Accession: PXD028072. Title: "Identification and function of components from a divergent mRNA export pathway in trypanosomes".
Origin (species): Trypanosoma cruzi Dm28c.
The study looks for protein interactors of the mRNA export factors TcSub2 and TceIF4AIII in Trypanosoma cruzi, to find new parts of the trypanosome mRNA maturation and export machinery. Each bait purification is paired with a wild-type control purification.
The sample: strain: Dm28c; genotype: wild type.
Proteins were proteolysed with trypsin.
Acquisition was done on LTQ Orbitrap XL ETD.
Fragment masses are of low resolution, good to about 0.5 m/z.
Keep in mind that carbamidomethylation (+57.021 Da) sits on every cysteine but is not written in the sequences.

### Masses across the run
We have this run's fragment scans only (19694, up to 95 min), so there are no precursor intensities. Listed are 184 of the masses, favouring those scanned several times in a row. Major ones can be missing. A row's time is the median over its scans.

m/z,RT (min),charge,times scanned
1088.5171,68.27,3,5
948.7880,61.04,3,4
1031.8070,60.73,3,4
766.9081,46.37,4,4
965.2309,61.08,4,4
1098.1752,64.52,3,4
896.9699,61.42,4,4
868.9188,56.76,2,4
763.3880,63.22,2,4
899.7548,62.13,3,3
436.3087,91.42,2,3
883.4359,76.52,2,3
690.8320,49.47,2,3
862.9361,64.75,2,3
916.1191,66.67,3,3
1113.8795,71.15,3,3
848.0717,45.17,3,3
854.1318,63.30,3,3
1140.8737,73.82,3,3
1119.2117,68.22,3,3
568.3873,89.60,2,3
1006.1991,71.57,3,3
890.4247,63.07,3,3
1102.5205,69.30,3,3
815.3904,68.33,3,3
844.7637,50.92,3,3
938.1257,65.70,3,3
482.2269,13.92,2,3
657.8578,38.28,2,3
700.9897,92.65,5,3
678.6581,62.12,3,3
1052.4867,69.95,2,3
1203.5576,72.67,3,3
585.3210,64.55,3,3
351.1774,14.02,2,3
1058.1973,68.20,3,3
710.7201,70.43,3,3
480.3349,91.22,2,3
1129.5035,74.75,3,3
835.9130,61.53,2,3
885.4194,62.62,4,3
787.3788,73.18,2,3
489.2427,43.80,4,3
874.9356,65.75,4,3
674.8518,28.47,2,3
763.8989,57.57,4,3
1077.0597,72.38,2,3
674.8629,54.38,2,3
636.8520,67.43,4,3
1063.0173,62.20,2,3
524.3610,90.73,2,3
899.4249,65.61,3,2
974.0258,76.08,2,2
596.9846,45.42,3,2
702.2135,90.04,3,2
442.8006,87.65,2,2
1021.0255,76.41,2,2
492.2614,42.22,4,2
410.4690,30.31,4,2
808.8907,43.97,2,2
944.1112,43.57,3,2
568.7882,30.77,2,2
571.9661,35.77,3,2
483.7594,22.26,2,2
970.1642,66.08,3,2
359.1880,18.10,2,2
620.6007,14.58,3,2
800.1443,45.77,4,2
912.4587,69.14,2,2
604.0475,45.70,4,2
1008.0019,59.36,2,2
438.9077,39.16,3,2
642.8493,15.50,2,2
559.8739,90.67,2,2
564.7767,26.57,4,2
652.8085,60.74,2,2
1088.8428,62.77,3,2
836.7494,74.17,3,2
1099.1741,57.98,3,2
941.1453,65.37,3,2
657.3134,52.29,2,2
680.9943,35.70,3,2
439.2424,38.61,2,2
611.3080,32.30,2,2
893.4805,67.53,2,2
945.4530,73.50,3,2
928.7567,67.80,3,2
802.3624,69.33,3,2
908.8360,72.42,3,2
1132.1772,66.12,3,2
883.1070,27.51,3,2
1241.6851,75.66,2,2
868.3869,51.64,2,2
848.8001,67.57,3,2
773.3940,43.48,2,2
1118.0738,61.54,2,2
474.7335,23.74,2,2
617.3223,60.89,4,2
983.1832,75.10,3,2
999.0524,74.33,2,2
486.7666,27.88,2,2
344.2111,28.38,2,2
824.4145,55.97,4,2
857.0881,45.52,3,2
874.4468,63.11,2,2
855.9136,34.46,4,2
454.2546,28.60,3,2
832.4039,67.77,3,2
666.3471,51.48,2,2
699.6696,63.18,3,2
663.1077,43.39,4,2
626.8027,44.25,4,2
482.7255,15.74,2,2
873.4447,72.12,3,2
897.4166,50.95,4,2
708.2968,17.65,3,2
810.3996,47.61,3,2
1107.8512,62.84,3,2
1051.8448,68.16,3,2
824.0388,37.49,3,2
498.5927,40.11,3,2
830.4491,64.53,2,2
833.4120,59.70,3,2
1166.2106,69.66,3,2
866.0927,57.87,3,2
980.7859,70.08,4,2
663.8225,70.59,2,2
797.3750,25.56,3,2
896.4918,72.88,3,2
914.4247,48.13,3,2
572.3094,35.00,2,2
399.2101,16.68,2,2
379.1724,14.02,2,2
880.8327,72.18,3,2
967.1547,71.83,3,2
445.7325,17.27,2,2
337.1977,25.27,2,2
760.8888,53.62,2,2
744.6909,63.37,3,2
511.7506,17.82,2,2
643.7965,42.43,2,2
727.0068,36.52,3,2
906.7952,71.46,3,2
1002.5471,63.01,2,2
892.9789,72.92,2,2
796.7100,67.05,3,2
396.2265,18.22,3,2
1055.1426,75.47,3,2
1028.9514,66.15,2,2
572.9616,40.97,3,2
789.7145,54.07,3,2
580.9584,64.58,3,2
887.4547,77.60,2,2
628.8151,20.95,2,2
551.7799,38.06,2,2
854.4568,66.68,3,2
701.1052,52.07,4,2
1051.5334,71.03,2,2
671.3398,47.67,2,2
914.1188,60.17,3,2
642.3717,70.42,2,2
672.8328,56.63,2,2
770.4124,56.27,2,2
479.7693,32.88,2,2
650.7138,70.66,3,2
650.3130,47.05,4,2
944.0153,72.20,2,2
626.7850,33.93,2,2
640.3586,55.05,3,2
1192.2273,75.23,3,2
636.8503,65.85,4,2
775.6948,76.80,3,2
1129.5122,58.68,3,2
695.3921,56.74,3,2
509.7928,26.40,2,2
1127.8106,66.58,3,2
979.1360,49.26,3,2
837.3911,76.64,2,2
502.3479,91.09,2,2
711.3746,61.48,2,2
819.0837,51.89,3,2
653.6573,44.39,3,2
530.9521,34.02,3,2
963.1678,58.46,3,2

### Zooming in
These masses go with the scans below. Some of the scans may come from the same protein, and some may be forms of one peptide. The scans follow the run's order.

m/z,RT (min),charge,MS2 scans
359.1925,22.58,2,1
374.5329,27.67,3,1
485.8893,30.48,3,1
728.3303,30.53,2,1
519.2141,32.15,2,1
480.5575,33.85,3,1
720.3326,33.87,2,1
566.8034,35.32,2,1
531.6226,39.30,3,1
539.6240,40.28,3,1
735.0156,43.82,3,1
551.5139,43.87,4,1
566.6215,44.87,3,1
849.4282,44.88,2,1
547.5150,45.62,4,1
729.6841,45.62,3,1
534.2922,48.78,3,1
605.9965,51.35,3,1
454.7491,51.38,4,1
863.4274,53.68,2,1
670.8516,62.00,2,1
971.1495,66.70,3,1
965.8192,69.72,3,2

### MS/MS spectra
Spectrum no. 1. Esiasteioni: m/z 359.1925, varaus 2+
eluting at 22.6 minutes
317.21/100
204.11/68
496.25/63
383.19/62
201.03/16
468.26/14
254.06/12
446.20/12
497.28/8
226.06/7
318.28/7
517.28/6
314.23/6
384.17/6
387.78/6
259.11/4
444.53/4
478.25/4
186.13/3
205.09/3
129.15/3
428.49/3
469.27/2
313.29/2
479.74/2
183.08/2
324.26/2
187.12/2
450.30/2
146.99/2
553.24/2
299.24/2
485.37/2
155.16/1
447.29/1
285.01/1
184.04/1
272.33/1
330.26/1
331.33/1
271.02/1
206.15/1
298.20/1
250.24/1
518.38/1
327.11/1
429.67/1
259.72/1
Plausible peptides: {"EAAEIGK": "98%"}
What each peak is:
129.15  y(1)-H2O
186.13  y(2)-H2O
201.03  b(2)
204.11  y(2)
254.06  b(3)-H2O
259.11  y(5)++
317.21  y(3)
383.19  b(4)-H2O
446.20  y(4)
447.29  y(4) M+1
496.25  b(5)-H2O
497.28  b(5)-H2O M+1
517.28  y(5)
518.38  y(5) M+1

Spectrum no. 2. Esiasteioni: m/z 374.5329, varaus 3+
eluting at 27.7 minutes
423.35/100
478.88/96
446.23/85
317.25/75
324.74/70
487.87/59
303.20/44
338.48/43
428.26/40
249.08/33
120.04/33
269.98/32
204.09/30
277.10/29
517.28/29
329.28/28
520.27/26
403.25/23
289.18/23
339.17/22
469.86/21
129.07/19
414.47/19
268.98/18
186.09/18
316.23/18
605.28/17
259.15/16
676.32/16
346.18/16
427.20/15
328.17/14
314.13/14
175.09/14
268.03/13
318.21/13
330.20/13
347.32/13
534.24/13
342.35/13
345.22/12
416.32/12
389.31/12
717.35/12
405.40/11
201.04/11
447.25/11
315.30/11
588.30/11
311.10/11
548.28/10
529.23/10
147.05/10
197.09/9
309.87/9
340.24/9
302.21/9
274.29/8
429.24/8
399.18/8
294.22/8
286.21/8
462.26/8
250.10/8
Relative to scan 1, the neutral mass is about 404.21 Da heavier. The peaks in common include scan 1's y(2), y(3), y(4) and y(5). Moved by the same mass: that scan's b(2) to 605.28 (b(5) here).
Plausible peptides: {"FEKEAAEIGK": "99%"}
What each peak is:
120.04  imm F
129.07  y(1)-H2O
147.05  y(1)
186.09  y(2)-H2O
204.09  y(2)
249.08  a(2)
259.15  y(5)++ or b(2)-H2O
277.10  b(2)
303.20  b(5)++
317.25  y(3)
338.48  b(6)++
403.25  b(7)++
423.35  y(8)++
446.23  y(4)
447.25  y(4) M+1
487.87  y(9)++
517.28  y(5)
534.24  b(4)
588.30  y(6)
605.28  b(5)
676.32  b(6)
717.35  y(7)

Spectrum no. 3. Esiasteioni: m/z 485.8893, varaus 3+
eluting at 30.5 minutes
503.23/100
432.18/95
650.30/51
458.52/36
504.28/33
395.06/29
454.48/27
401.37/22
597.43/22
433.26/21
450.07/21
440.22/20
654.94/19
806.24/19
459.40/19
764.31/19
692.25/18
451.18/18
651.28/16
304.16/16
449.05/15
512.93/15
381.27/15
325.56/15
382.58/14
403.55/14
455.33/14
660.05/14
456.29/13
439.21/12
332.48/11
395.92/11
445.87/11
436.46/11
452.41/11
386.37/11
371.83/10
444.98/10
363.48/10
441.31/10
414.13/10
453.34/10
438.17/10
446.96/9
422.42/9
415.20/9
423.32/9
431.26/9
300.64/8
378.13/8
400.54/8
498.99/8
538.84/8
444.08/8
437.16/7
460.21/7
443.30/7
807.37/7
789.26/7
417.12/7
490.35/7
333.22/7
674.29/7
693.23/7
Plausible peptides: {"M[+15.9949]DDKSVNFAQER": "99%"}
What each peak is:
304.16  y(2)
378.13  b(3)
382.58  y(6)++
403.55  b(7)++
414.13  y(3)-H2O
432.18  y(3)
433.26  y(3) M+1
503.23  y(4)
504.28  y(4) M+1
512.93  b(9)++
597.43  y(10)++
650.30  y(5)
651.28  y(5) M+1
654.94  y(11)++
674.29  b(6)-H2O
692.25  b(6)
693.23  b(6) M+1
764.31  y(6)
789.26  b(7)-NH3
806.24  b(7)
807.37  b(7) M+1

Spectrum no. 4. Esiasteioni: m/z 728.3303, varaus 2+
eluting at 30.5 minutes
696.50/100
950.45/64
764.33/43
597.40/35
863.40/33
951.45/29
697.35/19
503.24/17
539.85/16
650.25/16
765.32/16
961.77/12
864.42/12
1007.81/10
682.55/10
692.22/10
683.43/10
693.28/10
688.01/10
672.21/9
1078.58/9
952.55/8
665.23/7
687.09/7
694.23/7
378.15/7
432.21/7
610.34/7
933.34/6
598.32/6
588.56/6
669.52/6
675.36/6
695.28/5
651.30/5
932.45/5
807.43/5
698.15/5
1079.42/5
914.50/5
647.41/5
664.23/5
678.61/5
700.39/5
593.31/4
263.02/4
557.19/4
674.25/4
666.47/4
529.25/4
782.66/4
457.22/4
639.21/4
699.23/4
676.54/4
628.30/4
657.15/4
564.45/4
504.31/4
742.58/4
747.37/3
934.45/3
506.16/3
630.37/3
Same neutral mass as scan 3, at another charge and at about the same time. The peaks in common include that scan's b(3), b(6), y(3), y(4), y(5), y(6) and y(10)++.
Plausible peptides: {"M[+15.9949]DDKSVNFAQER": "99%"}
What each peak is:
263.02  b(2)
378.15  b(3)
432.21  y(3)
503.24  y(4)
504.31  y(4) M+1
506.16  b(4)
539.85  y(9)++
593.31  b(5)
597.40  y(10)++
650.25  y(5)
651.30  y(5) M+1
664.23  a(6)
674.25  b(6)-H2O
692.22  b(6)
747.37  y(6)-NH3
764.33  y(6)
765.32  y(6) M+1
863.40  y(7)
864.42  y(7) M+1
932.45  y(8)-H2O
933.34  y(8)-NH3
934.45  y(8)-NH3 M+1
950.45  y(8)
951.45  y(8) M+1
1078.58  y(9)
1079.42  y(9) M+1

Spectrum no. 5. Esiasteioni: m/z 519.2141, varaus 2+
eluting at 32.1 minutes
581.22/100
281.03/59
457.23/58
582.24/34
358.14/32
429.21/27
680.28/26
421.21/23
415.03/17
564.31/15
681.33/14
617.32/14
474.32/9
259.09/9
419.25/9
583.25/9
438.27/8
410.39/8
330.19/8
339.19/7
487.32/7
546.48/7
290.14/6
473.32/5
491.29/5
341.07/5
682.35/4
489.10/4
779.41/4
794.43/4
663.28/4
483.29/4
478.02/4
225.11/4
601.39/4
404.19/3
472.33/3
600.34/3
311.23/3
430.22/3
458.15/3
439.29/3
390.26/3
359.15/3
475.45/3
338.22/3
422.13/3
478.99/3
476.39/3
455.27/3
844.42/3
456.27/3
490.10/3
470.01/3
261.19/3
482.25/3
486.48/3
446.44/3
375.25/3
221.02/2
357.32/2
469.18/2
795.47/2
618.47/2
Plausible peptides: {"[-17.0265]-QM[+15.9949]VVCCNK": "99%"}
What each peak is:
259.09  b(2)
261.19  y(2)
330.19  a(3)
358.14  b(3)
359.15  b(3) M+1
404.19  y(3)-NH3
421.21  y(3)
422.13  y(3) M+1
429.21  a(4)
457.23  b(4)
458.15  b(4) M+1
581.22  y(4)
582.24  y(4) M+1
617.32  b(5)
618.47  b(5) M+1
663.28  y(5)-NH3
680.28  y(5)
681.33  y(5) M+1
779.41  y(6)

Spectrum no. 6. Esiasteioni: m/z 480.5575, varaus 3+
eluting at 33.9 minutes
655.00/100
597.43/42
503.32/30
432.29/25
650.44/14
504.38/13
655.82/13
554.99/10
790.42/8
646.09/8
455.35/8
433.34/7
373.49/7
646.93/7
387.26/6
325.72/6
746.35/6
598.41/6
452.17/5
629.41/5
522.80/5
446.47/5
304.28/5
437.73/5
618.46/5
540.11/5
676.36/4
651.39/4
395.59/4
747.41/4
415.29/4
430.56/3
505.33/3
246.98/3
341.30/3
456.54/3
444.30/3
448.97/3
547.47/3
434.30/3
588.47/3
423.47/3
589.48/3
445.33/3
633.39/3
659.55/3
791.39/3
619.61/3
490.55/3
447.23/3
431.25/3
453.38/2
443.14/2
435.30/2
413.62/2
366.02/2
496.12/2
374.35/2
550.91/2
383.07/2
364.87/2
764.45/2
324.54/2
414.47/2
Relative to scan 4, this peptide measures about 16.00 Da lighter. Shared peaks include that scan's y(3), y(4), y(5), y(6) and y(10)++. Moved by the same mass: that scan's b(6) to 676.36.
Plausible peptides: {"MDDKSVNFAQER": "99%"}
What each peak is:
304.28  y(2)
432.29  y(3)
433.34  y(3) M+1
503.32  y(4)
504.38  y(4) M+1
597.43  y(10)++
650.44  y(5)
651.39  y(5) M+1
655.00  y(11)++
676.36  b(6)
764.45  y(6)
790.42  b(7)
791.39  b(7) M+1

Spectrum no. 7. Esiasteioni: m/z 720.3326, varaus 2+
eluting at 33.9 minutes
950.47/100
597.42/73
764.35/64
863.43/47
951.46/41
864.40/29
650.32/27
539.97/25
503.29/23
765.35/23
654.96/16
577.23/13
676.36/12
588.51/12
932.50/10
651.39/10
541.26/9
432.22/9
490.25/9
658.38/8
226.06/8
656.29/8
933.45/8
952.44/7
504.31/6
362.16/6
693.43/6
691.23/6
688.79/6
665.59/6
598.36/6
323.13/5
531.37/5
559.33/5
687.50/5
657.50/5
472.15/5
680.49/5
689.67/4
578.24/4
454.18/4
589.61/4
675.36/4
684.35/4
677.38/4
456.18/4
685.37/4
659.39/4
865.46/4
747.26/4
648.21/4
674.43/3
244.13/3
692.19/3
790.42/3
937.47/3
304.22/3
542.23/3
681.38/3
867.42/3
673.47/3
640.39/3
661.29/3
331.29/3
The same neutral mass as scan 6, at another charge and at about the same time. The peaks in common include that scan's b(7), y(2), y(3), y(4), y(5), y(6), y(10)++ and y(11)++.
Plausible peptides: {"MDDKSVNFAQER": "99%"}
What each peak is:
304.22  y(2)
362.16  b(3)
432.22  y(3)
472.15  b(4)-H2O
490.25  b(4)
503.29  y(4)
504.31  y(4) M+1
539.97  y(9)++
577.23  b(5)
578.24  b(5) M+1
588.51  y(10)-H2O++
597.42  y(10)++
650.32  y(5)
651.39  y(5) M+1
654.96  y(11)++
658.38  b(6)-H2O
676.36  b(6)
677.38  b(6) M+1
764.35  y(6)
765.35  y(6) M+1
790.42  b(7)
863.43  y(7)
864.40  y(7) M+1
932.50  y(8)-H2O
937.47  b(8)
950.47  y(8)
951.46  y(8) M+1

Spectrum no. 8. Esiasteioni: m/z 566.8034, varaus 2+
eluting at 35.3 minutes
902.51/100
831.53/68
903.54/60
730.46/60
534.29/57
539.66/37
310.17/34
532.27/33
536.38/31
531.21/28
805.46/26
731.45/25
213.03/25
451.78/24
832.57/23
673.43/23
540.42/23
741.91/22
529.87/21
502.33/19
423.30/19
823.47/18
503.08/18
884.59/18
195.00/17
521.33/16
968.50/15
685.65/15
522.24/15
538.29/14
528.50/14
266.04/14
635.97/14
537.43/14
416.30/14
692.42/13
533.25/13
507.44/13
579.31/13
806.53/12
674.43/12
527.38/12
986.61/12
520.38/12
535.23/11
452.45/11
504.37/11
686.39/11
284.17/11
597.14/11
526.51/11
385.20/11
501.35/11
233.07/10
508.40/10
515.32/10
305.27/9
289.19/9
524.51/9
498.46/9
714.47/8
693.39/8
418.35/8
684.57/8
Plausible peptides: {"[+42.0106]-STATGHLIYK": "99%"}
What each peak is:
213.03  b(2)-H2O
284.17  b(3)-H2O
310.17  y(2)
385.20  b(4)-H2O
416.30  y(7)++
423.30  y(3)
451.78  y(8)++
502.33  y(9)++
536.38  y(4)
537.43  y(4) M+1
579.31  b(6)-H2O
673.43  y(5)
674.43  y(5) M+1
692.42  b(7)-H2O
730.46  y(6)
731.45  y(6) M+1
805.46  b(8)-H2O
806.53  b(8)-H2O M+1
823.47  b(8)
831.53  y(7)
832.57  y(7) M+1
902.51  y(8)
903.54  y(8) M+1
968.50  b(9)-H2O
986.61  b(9) or y(9)-NH3

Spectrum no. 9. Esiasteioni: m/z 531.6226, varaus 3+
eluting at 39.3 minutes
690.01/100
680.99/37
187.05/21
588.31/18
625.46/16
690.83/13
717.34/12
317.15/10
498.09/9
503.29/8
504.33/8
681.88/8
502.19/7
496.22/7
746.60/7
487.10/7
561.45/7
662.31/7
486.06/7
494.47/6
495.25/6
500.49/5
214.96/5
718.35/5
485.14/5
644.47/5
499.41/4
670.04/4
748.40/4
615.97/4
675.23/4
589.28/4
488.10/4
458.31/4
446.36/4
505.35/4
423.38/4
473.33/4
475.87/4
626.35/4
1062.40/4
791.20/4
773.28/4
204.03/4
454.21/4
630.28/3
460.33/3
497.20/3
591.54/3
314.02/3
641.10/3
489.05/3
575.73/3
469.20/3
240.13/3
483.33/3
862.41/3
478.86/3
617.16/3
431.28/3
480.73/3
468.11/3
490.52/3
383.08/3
Compared with scan 2, this peptide measures about 471.27 Da heavier. Shared peaks include that scan's y(2), y(3), y(4), y(6), y(7) and y(8)++. Moved by the same mass: scan 2's b(2) to 748.40 (b(6) here).
Plausible peptides: {"TIEKFEKEAAEIGK": "99%"}
What each peak is:
187.05  a(2) or y(2)-NH3
204.03  y(2)
214.96  b(2)
317.15  y(3)
423.38  y(8)++
446.36  y(4)
498.09  y(13)+++
503.29  b(8)++
561.45  y(10)++
588.31  y(6)
589.28  y(6) M+1
625.46  y(11)++
680.99  y(12)-H2O++
690.01  y(12)++
717.34  y(7)
718.35  y(7) M+1
746.60  y(13)++
748.40  b(6)

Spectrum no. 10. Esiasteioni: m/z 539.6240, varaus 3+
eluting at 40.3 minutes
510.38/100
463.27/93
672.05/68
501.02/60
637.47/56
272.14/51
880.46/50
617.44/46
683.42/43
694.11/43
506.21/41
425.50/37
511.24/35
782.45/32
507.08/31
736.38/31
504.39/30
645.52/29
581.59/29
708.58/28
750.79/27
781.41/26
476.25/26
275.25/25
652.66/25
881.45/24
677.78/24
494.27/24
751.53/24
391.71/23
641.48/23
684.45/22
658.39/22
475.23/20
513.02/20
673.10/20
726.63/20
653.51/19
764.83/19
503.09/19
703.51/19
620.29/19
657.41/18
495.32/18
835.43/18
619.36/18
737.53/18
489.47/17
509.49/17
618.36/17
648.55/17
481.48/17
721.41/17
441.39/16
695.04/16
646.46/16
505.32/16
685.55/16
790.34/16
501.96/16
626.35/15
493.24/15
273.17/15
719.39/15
Plausible peptides: {"[+26.0157]-VHM[+15.9949]NLVVVGHVDAGK": "80%"}
What each peak is:
275.25  y(3)
391.71  y(8)++
441.39  y(9)++
489.47  y(5)
619.36  b(5)-H2O
626.35  y(6)
637.47  b(5)
672.05  b(12)++
683.42  y(7)
684.45  y(7) M+1
719.39  b(6)-NH3
782.45  y(8)
835.43  b(7)

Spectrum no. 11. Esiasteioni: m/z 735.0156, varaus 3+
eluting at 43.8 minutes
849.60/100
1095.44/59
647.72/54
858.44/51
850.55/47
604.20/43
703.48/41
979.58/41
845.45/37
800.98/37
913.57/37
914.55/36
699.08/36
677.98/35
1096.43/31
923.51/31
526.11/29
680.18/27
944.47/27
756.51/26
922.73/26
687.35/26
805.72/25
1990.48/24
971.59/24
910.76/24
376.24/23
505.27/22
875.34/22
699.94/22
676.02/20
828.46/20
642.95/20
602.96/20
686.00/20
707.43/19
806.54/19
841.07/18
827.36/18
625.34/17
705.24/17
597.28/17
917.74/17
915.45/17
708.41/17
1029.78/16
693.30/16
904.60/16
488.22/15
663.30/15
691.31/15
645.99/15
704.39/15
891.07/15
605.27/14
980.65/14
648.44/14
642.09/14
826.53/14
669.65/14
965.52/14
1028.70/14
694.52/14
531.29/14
Plausible peptides: {"M[+15.9949]DDKSVNFAQERYDEIVK": "99%"}
What each peak is:
488.22  y(4) or b(4)-H2O
647.72  y(16)+++
699.08  y(11)++
756.51  y(12)++
800.98  b(13)++
805.72  y(13)++
849.60  y(14)++
858.44  b(14)++
904.60  y(15)-H2O++ or y(7)-H2O
913.57  y(15)++
922.73  y(7) or b(15)++
979.58  b(16)++
1028.70  y(17)++

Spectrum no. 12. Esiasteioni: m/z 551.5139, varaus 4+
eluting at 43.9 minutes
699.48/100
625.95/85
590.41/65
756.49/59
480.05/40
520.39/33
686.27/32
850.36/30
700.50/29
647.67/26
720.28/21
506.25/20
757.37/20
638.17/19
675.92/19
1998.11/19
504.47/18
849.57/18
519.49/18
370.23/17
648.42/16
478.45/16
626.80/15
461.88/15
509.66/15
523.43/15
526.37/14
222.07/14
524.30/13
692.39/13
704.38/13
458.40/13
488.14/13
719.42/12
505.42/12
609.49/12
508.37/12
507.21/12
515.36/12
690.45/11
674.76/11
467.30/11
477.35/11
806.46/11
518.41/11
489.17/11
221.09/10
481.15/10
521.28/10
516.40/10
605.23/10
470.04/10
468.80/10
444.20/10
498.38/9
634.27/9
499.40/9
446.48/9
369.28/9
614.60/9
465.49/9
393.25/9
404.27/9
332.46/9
Plausible peptides: {"M[+15.9949]DDKSVNFAQERYDEIVK": "99%"}
What each peak is:
461.88  y(7)++
477.35  b(8)++
480.05  b(12)+++
488.14  y(4) or b(4)-H2O
506.25  b(4)
526.37  y(8)++
590.41  y(9)++
609.49  y(15)+++
625.95  y(10)++
686.27  y(17)+++ or b(17)+++
690.45  y(11)-H2O++
692.39  b(6)
699.48  y(11)++
719.42  b(12)++
756.49  y(12)++
849.57  y(14)++ or b(14)-H2O++

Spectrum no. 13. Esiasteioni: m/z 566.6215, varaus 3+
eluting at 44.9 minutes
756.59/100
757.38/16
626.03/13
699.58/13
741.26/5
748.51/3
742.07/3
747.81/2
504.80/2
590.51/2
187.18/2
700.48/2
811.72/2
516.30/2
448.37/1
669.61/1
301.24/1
Compared with scan 12, this peptide measures about 505.18 Da lighter. Recurring here: that scan's y(9)++, y(10)++, y(11)++ and y(12)++. Shifted by that mass: that scan's b(6) to 187.18 (b(2) here).
Plausible peptides: {"SVNFAQERYDEIVK": "90%"}
What each peak is:
187.18  b(2)
301.24  b(3)
448.37  b(4)
504.80  y(12)+++
590.51  y(9)++
626.03  y(10)++
699.58  y(11)++
756.59  y(12)++

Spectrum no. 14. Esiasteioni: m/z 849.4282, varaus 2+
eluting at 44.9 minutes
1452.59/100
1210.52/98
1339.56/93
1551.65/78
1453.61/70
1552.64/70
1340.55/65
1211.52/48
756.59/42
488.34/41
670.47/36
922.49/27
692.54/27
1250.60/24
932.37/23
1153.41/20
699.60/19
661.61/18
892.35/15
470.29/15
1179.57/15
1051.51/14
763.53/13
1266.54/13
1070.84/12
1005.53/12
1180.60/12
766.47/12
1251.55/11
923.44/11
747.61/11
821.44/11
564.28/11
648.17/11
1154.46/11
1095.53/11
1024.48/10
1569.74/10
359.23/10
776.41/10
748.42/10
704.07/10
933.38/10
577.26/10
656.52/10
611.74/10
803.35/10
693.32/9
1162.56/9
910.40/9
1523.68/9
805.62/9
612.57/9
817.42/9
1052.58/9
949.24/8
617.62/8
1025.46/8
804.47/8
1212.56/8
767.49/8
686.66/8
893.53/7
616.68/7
Plausible peptides: {"SVNFAQERYDEIVK": "99%"}
What each peak is:
359.23  y(3)
470.29  y(4)-H2O
488.34  y(4)
616.68  y(10)-H2O++
670.47  b(11)++
699.60  y(11)++
756.59  y(12)++
766.47  y(6)
776.41  b(7)
922.49  y(7)
923.44  y(7) M+1
932.37  b(8)
933.38  b(8) M+1
1051.51  y(8)
1052.58  y(8) M+1
1095.53  b(9)
1162.56  y(9)-NH3
1179.57  y(9)
1180.60  y(9) M+1
1210.52  b(10)
1211.52  b(10) M+1
1250.60  y(10)
1251.55  y(10) M+1
1339.56  b(11)
1340.55  b(11) M+1
1452.59  b(12)
1453.61  b(12) M+1
1523.68  a(13)
1551.65  b(13)
1552.64  b(13) M+1

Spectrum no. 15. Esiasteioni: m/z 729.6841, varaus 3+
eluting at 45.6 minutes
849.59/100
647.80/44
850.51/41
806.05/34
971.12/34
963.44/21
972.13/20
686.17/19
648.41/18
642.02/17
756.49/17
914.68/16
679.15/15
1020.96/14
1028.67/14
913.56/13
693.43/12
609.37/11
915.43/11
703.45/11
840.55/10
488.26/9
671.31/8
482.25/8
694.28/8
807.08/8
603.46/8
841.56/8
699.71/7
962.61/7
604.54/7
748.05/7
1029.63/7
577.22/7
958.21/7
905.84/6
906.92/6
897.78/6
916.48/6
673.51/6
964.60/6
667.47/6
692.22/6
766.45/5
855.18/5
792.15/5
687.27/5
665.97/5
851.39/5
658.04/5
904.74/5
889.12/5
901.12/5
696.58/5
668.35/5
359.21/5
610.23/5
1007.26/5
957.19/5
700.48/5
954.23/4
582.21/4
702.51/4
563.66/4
Against scan 11, the neutral mass is about 15.99 Da lighter. The peaks in common include scan 11's y(12)++, y(13)++, y(14)++, y(15)++, y(16)+++ and y(17)++.
Plausible peptides: {"MDDKSVNFAQERYDEIVK": "99%"}
What each peak is:
359.21  y(3)
488.26  y(4)
577.22  b(5)
609.37  y(15)+++
647.80  y(16)+++
686.17  y(17)+++
756.49  y(12)++
766.45  y(6)
806.05  y(13)++
840.55  y(14)-H2O++
849.59  y(14)++
913.56  y(15)++
971.12  y(16)++
1020.96  b(17)++
1028.67  y(17)++

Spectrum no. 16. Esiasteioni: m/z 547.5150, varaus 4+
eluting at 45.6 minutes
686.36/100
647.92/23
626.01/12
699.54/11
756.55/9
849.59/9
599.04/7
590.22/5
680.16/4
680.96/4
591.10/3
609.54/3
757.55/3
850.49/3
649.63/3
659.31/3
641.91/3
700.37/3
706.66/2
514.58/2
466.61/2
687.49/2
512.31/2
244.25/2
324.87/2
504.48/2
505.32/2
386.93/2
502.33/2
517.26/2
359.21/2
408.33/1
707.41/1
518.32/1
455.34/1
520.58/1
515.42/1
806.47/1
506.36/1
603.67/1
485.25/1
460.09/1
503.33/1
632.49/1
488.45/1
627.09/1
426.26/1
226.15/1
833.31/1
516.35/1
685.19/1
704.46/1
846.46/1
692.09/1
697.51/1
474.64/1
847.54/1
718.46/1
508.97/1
Same neutral mass as scan 15, at another charge and at about the same time. Recurring here: scan 15's y(12)++, y(14)++, y(15)+++ and y(17)+++.
Plausible peptides: {"MDDKSVNFAQERYDEIVK": "99%"}
What each peak is:
590.22  y(9)++
609.54  y(15)+++
626.01  y(10)++
647.92  y(16)+++ or b(16)+++
659.31  b(6)-NH3
686.36  y(17)+++
699.54  y(11)++
756.55  y(12)++
849.59  y(14)++

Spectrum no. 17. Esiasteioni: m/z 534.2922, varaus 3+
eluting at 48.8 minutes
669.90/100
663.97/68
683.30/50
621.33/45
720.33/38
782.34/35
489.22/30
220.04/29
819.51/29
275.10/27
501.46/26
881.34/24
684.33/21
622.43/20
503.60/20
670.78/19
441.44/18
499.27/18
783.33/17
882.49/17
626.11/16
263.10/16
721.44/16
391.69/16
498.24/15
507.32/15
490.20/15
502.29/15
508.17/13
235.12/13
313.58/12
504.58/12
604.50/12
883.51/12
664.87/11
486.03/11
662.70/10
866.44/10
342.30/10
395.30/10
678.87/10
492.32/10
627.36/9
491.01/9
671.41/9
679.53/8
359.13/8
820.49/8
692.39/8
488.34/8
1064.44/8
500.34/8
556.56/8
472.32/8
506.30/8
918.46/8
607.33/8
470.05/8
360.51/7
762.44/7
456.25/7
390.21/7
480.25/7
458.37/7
Plausible peptides: {"[+26.0157]-VHMNLVVVGHVDAGK": "75%"}
What each peak is:
235.12  a(2)
263.10  b(2)
275.10  y(3)
313.58  y(6)++
342.30  y(7)++
360.51  b(6)++
390.21  y(4)
391.69  y(8)++
441.44  y(9)++
472.32  y(5)-NH3
488.34  b(9)++
489.22  y(5)
604.50  y(12)++
621.33  b(5)
622.43  b(5) M+1
663.97  b(12)++
669.90  y(13)++
683.30  y(7)
684.33  y(7) M+1
692.39  a(6)
720.33  b(6)
721.44  b(6) M+1
782.34  y(8)
783.33  y(8) M+1
819.51  b(7)
820.49  b(7) M+1
881.34  y(9)
882.49  y(9) M+1
918.46  b(8)

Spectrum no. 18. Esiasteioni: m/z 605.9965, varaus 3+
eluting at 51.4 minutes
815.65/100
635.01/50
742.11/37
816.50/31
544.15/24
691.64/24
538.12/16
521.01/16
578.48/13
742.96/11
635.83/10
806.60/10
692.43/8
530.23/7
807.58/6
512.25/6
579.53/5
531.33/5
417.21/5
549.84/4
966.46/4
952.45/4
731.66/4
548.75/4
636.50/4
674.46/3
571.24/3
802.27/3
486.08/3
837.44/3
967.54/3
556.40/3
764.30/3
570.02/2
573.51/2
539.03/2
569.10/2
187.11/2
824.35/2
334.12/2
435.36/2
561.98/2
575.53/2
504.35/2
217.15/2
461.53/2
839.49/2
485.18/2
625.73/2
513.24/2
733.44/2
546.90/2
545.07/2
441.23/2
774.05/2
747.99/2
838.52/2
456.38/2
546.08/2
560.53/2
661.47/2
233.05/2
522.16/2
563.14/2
Plausible peptides: {"SVFTIIDAPGHRDFIK": "99%"}
What each peak is:
187.11  b(2)
334.12  b(3)
417.21  b(4)-H2O
435.36  b(4)
504.35  y(4)-H2O
521.01  y(9)++
530.23  b(5)-H2O
538.12  y(14)-H2O+++
544.15  y(14)+++
578.48  y(10)++
635.01  y(11)++
691.64  y(12)++
742.11  y(13)++
806.60  y(14)-H2O++
815.65  y(14)++ or y(6)

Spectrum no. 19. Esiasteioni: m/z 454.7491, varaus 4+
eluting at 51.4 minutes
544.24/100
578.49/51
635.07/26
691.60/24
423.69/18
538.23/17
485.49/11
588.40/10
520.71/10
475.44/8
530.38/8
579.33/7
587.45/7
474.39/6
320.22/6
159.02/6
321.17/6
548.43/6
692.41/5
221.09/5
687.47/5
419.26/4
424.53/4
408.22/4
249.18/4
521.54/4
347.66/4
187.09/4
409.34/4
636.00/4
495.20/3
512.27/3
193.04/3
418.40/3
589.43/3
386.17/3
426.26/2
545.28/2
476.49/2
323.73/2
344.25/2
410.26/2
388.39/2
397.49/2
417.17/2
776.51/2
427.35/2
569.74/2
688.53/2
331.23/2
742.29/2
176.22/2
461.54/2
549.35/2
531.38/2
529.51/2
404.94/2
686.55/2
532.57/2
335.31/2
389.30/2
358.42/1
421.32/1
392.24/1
The same neutral mass as scan 18, at another charge and at about the same time. The peaks in common include scan 18's b(2), y(9)++, y(10)++, y(11)++, y(12)++ and y(14)+++.
Plausible peptides: {"SVFTIIDAPGHRDFIK": "99%"}
What each peak is:
187.09  b(2)
417.17  b(4)-H2O
423.69  y(11)+++
485.49  y(8)++
520.71  y(9)++
538.23  y(14)-H2O+++
544.24  y(14)+++
548.43  b(5)
549.35  b(5) M+1
578.49  y(10)++
635.07  y(11)++
691.60  y(12)++

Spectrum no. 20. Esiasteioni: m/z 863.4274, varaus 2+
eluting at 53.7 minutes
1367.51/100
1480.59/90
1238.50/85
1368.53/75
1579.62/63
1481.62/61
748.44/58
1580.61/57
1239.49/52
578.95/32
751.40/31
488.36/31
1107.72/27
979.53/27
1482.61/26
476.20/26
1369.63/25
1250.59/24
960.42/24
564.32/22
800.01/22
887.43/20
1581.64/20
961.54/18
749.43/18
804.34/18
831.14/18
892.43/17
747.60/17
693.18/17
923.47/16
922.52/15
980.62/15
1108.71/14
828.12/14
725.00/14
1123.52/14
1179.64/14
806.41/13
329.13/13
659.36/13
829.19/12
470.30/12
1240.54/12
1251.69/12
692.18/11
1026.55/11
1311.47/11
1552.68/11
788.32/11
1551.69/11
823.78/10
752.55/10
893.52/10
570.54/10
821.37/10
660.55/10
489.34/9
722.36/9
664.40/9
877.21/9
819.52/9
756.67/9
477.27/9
Against scan 14, the neutral mass is about 28.00 Da heavier. Recurring here: that scan's y(4), y(7), y(9) and y(10). Shifted by that mass: scan 14's b(7) to 804.34, b(8) to 960.42, b(9) to 1123.52, b(10) to 1238.50, b(11) to 1367.51.
Plausible peptides: {"[+27.9949]-SVNFAQERYDEIVK": "80%", "S[+27.9949]VNFAQERYDEIVK": "10%"}
The peaks do not settle the modification site.
What each peak is, assuming the first:
329.13  b(3)
470.30  y(4)-H2O
476.20  b(4)
477.27  b(4) M+1
488.36  y(4)
489.34  y(4) M+1
804.34  b(7)
922.52  y(7)
960.42  b(8)
961.54  b(8) M+1
1123.52  b(9)
1179.64  y(9)
1238.50  b(10)
1239.49  b(10) M+1
1250.59  y(10)
1251.69  y(10) M+1
1367.51  b(11)
1368.53  b(11) M+1
1480.59  b(12)
1481.62  b(12) M+1
1551.69  a(13)
1579.62  b(13)
1580.61  b(13) M+1

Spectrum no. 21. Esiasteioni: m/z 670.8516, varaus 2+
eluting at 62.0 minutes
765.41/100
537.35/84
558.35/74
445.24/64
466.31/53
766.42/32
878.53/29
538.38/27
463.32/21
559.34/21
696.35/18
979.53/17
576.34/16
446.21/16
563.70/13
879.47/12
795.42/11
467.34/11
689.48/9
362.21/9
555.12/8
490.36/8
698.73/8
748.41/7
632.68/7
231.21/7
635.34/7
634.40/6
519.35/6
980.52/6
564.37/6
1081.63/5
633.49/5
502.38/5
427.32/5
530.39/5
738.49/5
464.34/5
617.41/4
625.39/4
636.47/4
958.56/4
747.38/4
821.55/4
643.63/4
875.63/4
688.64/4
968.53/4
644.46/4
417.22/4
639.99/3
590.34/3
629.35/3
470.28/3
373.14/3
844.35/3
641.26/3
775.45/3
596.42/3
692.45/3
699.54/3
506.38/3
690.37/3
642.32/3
Plausible peptides: {"[+27.9949]-SVFTIIDAPGHR": "85%", "S[+27.9949]VFTIIDAPGHR": "5%"}
The peaks do not settle the modification site.
What each peak is, assuming the first:
362.21  b(3)
445.24  b(4)-H2O
446.21  b(4)-H2O M+1
463.32  b(4)
464.34  b(4) M+1
466.31  y(4)
467.34  y(4) M+1
490.36  y(9)++
519.35  y(5)-H2O
537.35  y(5)
538.38  y(5) M+1
558.35  b(5)-H2O
559.34  b(5)-H2O M+1
563.70  y(10)++
576.34  b(5)
634.40  y(6)-H2O
635.34  y(6)-NH3
689.48  b(6)
690.37  b(6) M+1
747.38  y(7)-H2O
748.41  y(7)-NH3
765.41  y(7)
766.42  y(7) M+1
875.63  b(8)
878.53  y(8)
879.47  y(8) M+1
979.53  y(9)
980.52  y(9) M+1

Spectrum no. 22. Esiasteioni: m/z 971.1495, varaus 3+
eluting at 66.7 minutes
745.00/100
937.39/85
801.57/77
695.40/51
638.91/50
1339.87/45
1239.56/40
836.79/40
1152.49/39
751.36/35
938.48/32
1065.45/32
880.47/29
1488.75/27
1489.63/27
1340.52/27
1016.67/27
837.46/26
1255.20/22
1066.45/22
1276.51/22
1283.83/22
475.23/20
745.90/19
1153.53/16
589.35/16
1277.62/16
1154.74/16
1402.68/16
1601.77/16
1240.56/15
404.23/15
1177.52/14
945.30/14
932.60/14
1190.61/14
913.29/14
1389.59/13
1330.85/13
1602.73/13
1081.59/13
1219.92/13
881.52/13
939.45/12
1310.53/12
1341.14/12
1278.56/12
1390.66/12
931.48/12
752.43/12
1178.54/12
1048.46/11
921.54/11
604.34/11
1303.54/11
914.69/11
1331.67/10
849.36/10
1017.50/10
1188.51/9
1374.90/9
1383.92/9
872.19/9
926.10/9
Plausible peptides: {"NM[+15.9949]ITGTSQADAAVLVIASSQGEFEAGISK": "99%"}
What each peak is:
404.23  y(4)
475.23  y(5)
604.34  y(6)
638.91  b(13)++
695.40  b(14)++
745.00  b(15)++
751.36  y(7)
752.43  y(7) M+1
801.57  b(16)++
836.79  b(17)++
849.36  b(8)
880.47  y(8) or b(18)++
937.39  y(9)
938.48  y(9) M+1
1016.67  b(21)++
1048.46  y(10)-NH3
1065.45  y(10)
1066.45  y(10) M+1
1152.49  y(11)
1153.53  y(11) M+1
1177.52  b(12)
1178.54  b(12) M+1
1239.56  y(12)
1240.56  y(12) M+1
1276.51  b(13)
1277.62  b(13) M+1
1310.53  y(13)
1339.87  b(27)++
1389.59  b(14)
1390.66  b(14) M+1
1488.75  b(15)
1489.63  b(15) M+1
1601.77  b(16)
1602.73  b(16) M+1

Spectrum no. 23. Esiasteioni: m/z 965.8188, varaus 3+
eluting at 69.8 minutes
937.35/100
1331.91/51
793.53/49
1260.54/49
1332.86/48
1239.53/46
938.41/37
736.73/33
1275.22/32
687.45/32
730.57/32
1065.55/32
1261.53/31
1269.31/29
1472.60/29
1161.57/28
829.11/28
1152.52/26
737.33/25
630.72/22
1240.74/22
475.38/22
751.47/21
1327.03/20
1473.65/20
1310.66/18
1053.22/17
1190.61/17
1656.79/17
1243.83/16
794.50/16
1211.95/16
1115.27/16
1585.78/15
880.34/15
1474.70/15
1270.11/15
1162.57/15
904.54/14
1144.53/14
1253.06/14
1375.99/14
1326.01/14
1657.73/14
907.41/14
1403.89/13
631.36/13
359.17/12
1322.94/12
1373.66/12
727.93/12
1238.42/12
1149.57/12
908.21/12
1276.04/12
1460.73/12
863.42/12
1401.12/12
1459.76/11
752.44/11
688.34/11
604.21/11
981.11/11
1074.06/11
Against scan 22, the neutral mass is about 15.99 Da lighter. Shared peaks include that scan's y(5), y(6), y(7), y(9), y(10), y(11), y(12) and y(13). Moved by the same mass, divided by the ion's charge: that scan's b(12) to 1161.57, b(13) to 1260.54, b(14) to 1373.66, b(14)++ to 687.45, b(15) to 1472.60.
Plausible peptides: {"NMITGTSQADAAVLVIASSQGEFEAGISK": "99%"}
What each peak is:
359.17  b(3)
475.38  y(5)
604.21  y(6)
687.45  b(14)++
727.93  b(15)-H2O++
736.73  b(15)++
751.47  y(7)
752.44  y(7) M+1
793.53  b(16)++
829.11  b(17)++
863.42  y(8)-NH3 or b(18)-H2O++
880.34  y(8)
904.54  b(9)
937.35  y(9)
938.41  y(9) M+1
1065.55  y(10)
1144.53  b(12)-NH3
1152.52  y(11)
1161.57  b(12)
1162.57  b(12) M+1
1239.53  y(12)
1260.54  b(13)
1261.53  b(13) M+1
1269.31  y(26)++
1275.22  b(26)++
1310.66  y(13)
1326.01  y(27)++
1331.91  b(27)++
1373.66  b(14)
1472.60  b(15)
1473.65  b(15) M+1
1585.78  b(16)
1656.79  b(17)
1657.73  b(17) M+1

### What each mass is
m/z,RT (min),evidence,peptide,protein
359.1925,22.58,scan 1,EAAEIGK,Elongation factor 1-alpha (Ef-1-alpha) (V5DGZ5)
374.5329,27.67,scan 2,FEKEAAEIGK,Elongation factor 1-alpha (Ef-1-alpha) (V5DGZ5)
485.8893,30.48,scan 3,M[+15.9949]DDKSVNFAQER,Elongation factor 1-alpha (Ef-1-alpha) (V5DGZ5)
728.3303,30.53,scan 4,M[+15.9949]DDKSVNFAQER,Elongation factor 1-alpha (Ef-1-alpha) (V5DGZ5)
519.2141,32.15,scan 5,[-17.0265]-QM[+15.9949]VVCCNK,Elongation factor 1-alpha (Ef-1-alpha) (V5DGZ5)
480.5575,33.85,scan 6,MDDKSVNFAQER,Elongation factor 1-alpha (Ef-1-alpha) (V5DGZ5)
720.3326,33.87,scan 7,MDDKSVNFAQER,Elongation factor 1-alpha (Ef-1-alpha) (V5DGZ5)
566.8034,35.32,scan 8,[+42.0106]-STATGHLIYK,Elongation factor 1-alpha (Ef-1-alpha) (V5DGZ5)
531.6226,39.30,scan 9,TIEKFEKEAAEIGK,Elongation factor 1-alpha (Ef-1-alpha) (V5DGZ5)
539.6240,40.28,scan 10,[+26.0157]-VHM[+15.9949]NLVVVGHVDAGK (uncertain),"Elongation factor 1-alpha (Ef-1-alpha) (V5DGZ5), if the peptide is right"
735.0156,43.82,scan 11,M[+15.9949]DDKSVNFAQERYDEIVK,Elongation factor 1-alpha (Ef-1-alpha) (V5DGZ5)
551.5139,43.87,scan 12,M[+15.9949]DDKSVNFAQERYDEIVK,Elongation factor 1-alpha (Ef-1-alpha) (V5DGZ5)
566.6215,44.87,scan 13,SVNFAQERYDEIVK,Elongation factor 1-alpha (Ef-1-alpha) (V5DGZ5)
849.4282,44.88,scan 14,SVNFAQERYDEIVK,Elongation factor 1-alpha (Ef-1-alpha) (V5DGZ5)
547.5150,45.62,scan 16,MDDKSVNFAQERYDEIVK,Elongation factor 1-alpha (Ef-1-alpha) (V5DGZ5)
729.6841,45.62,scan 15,MDDKSVNFAQERYDEIVK,Elongation factor 1-alpha (Ef-1-alpha) (V5DGZ5)
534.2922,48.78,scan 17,[+26.0157]-VHMNLVVVGHVDAGK (uncertain),"Elongation factor 1-alpha (Ef-1-alpha) (V5DGZ5), if the peptide is right"
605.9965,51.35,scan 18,SVFTIIDAPGHRDFIK,Elongation factor 1-alpha (Ef-1-alpha) (V5DGZ5)
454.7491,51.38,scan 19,SVFTIIDAPGHRDFIK,Elongation factor 1-alpha (Ef-1-alpha) (V5DGZ5)
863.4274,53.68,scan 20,[+27.9949]-SVNFAQERYDEIVK (site uncertain),Elongation factor 1-alpha (Ef-1-alpha) (V5DGZ5)
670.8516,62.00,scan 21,[+27.9949]-SVFTIIDAPGHR (site uncertain),Elongation factor 1-alpha (Ef-1-alpha) (V5DGZ5)
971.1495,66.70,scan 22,NM[+15.9949]ITGTSQADAAVLVIASSQGEFEAGISK,Elongation factor 1-alpha (Ef-1-alpha) (V5DGZ5)
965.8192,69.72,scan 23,NMITGTSQADAAVLVIASSQGEFEAGISK,Elongation factor 1-alpha (Ef-1-alpha) (V5DGZ5)

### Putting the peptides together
- Scans 1, 2, 3, 4, 5, 6, 7, 8, 9, 11, 12, 13, 14, 15, 16, 18, 19, 20, 21, 22 and 23: 11 peptides of Elongation factor 1-alpha (Ef-1-alpha) (TCDM_04654, V5DGZ5). These scans cover residues 21-30, 38-51, 85-129 and 147-172 of its 716 residues. Scans 10 and 17 may belong here too.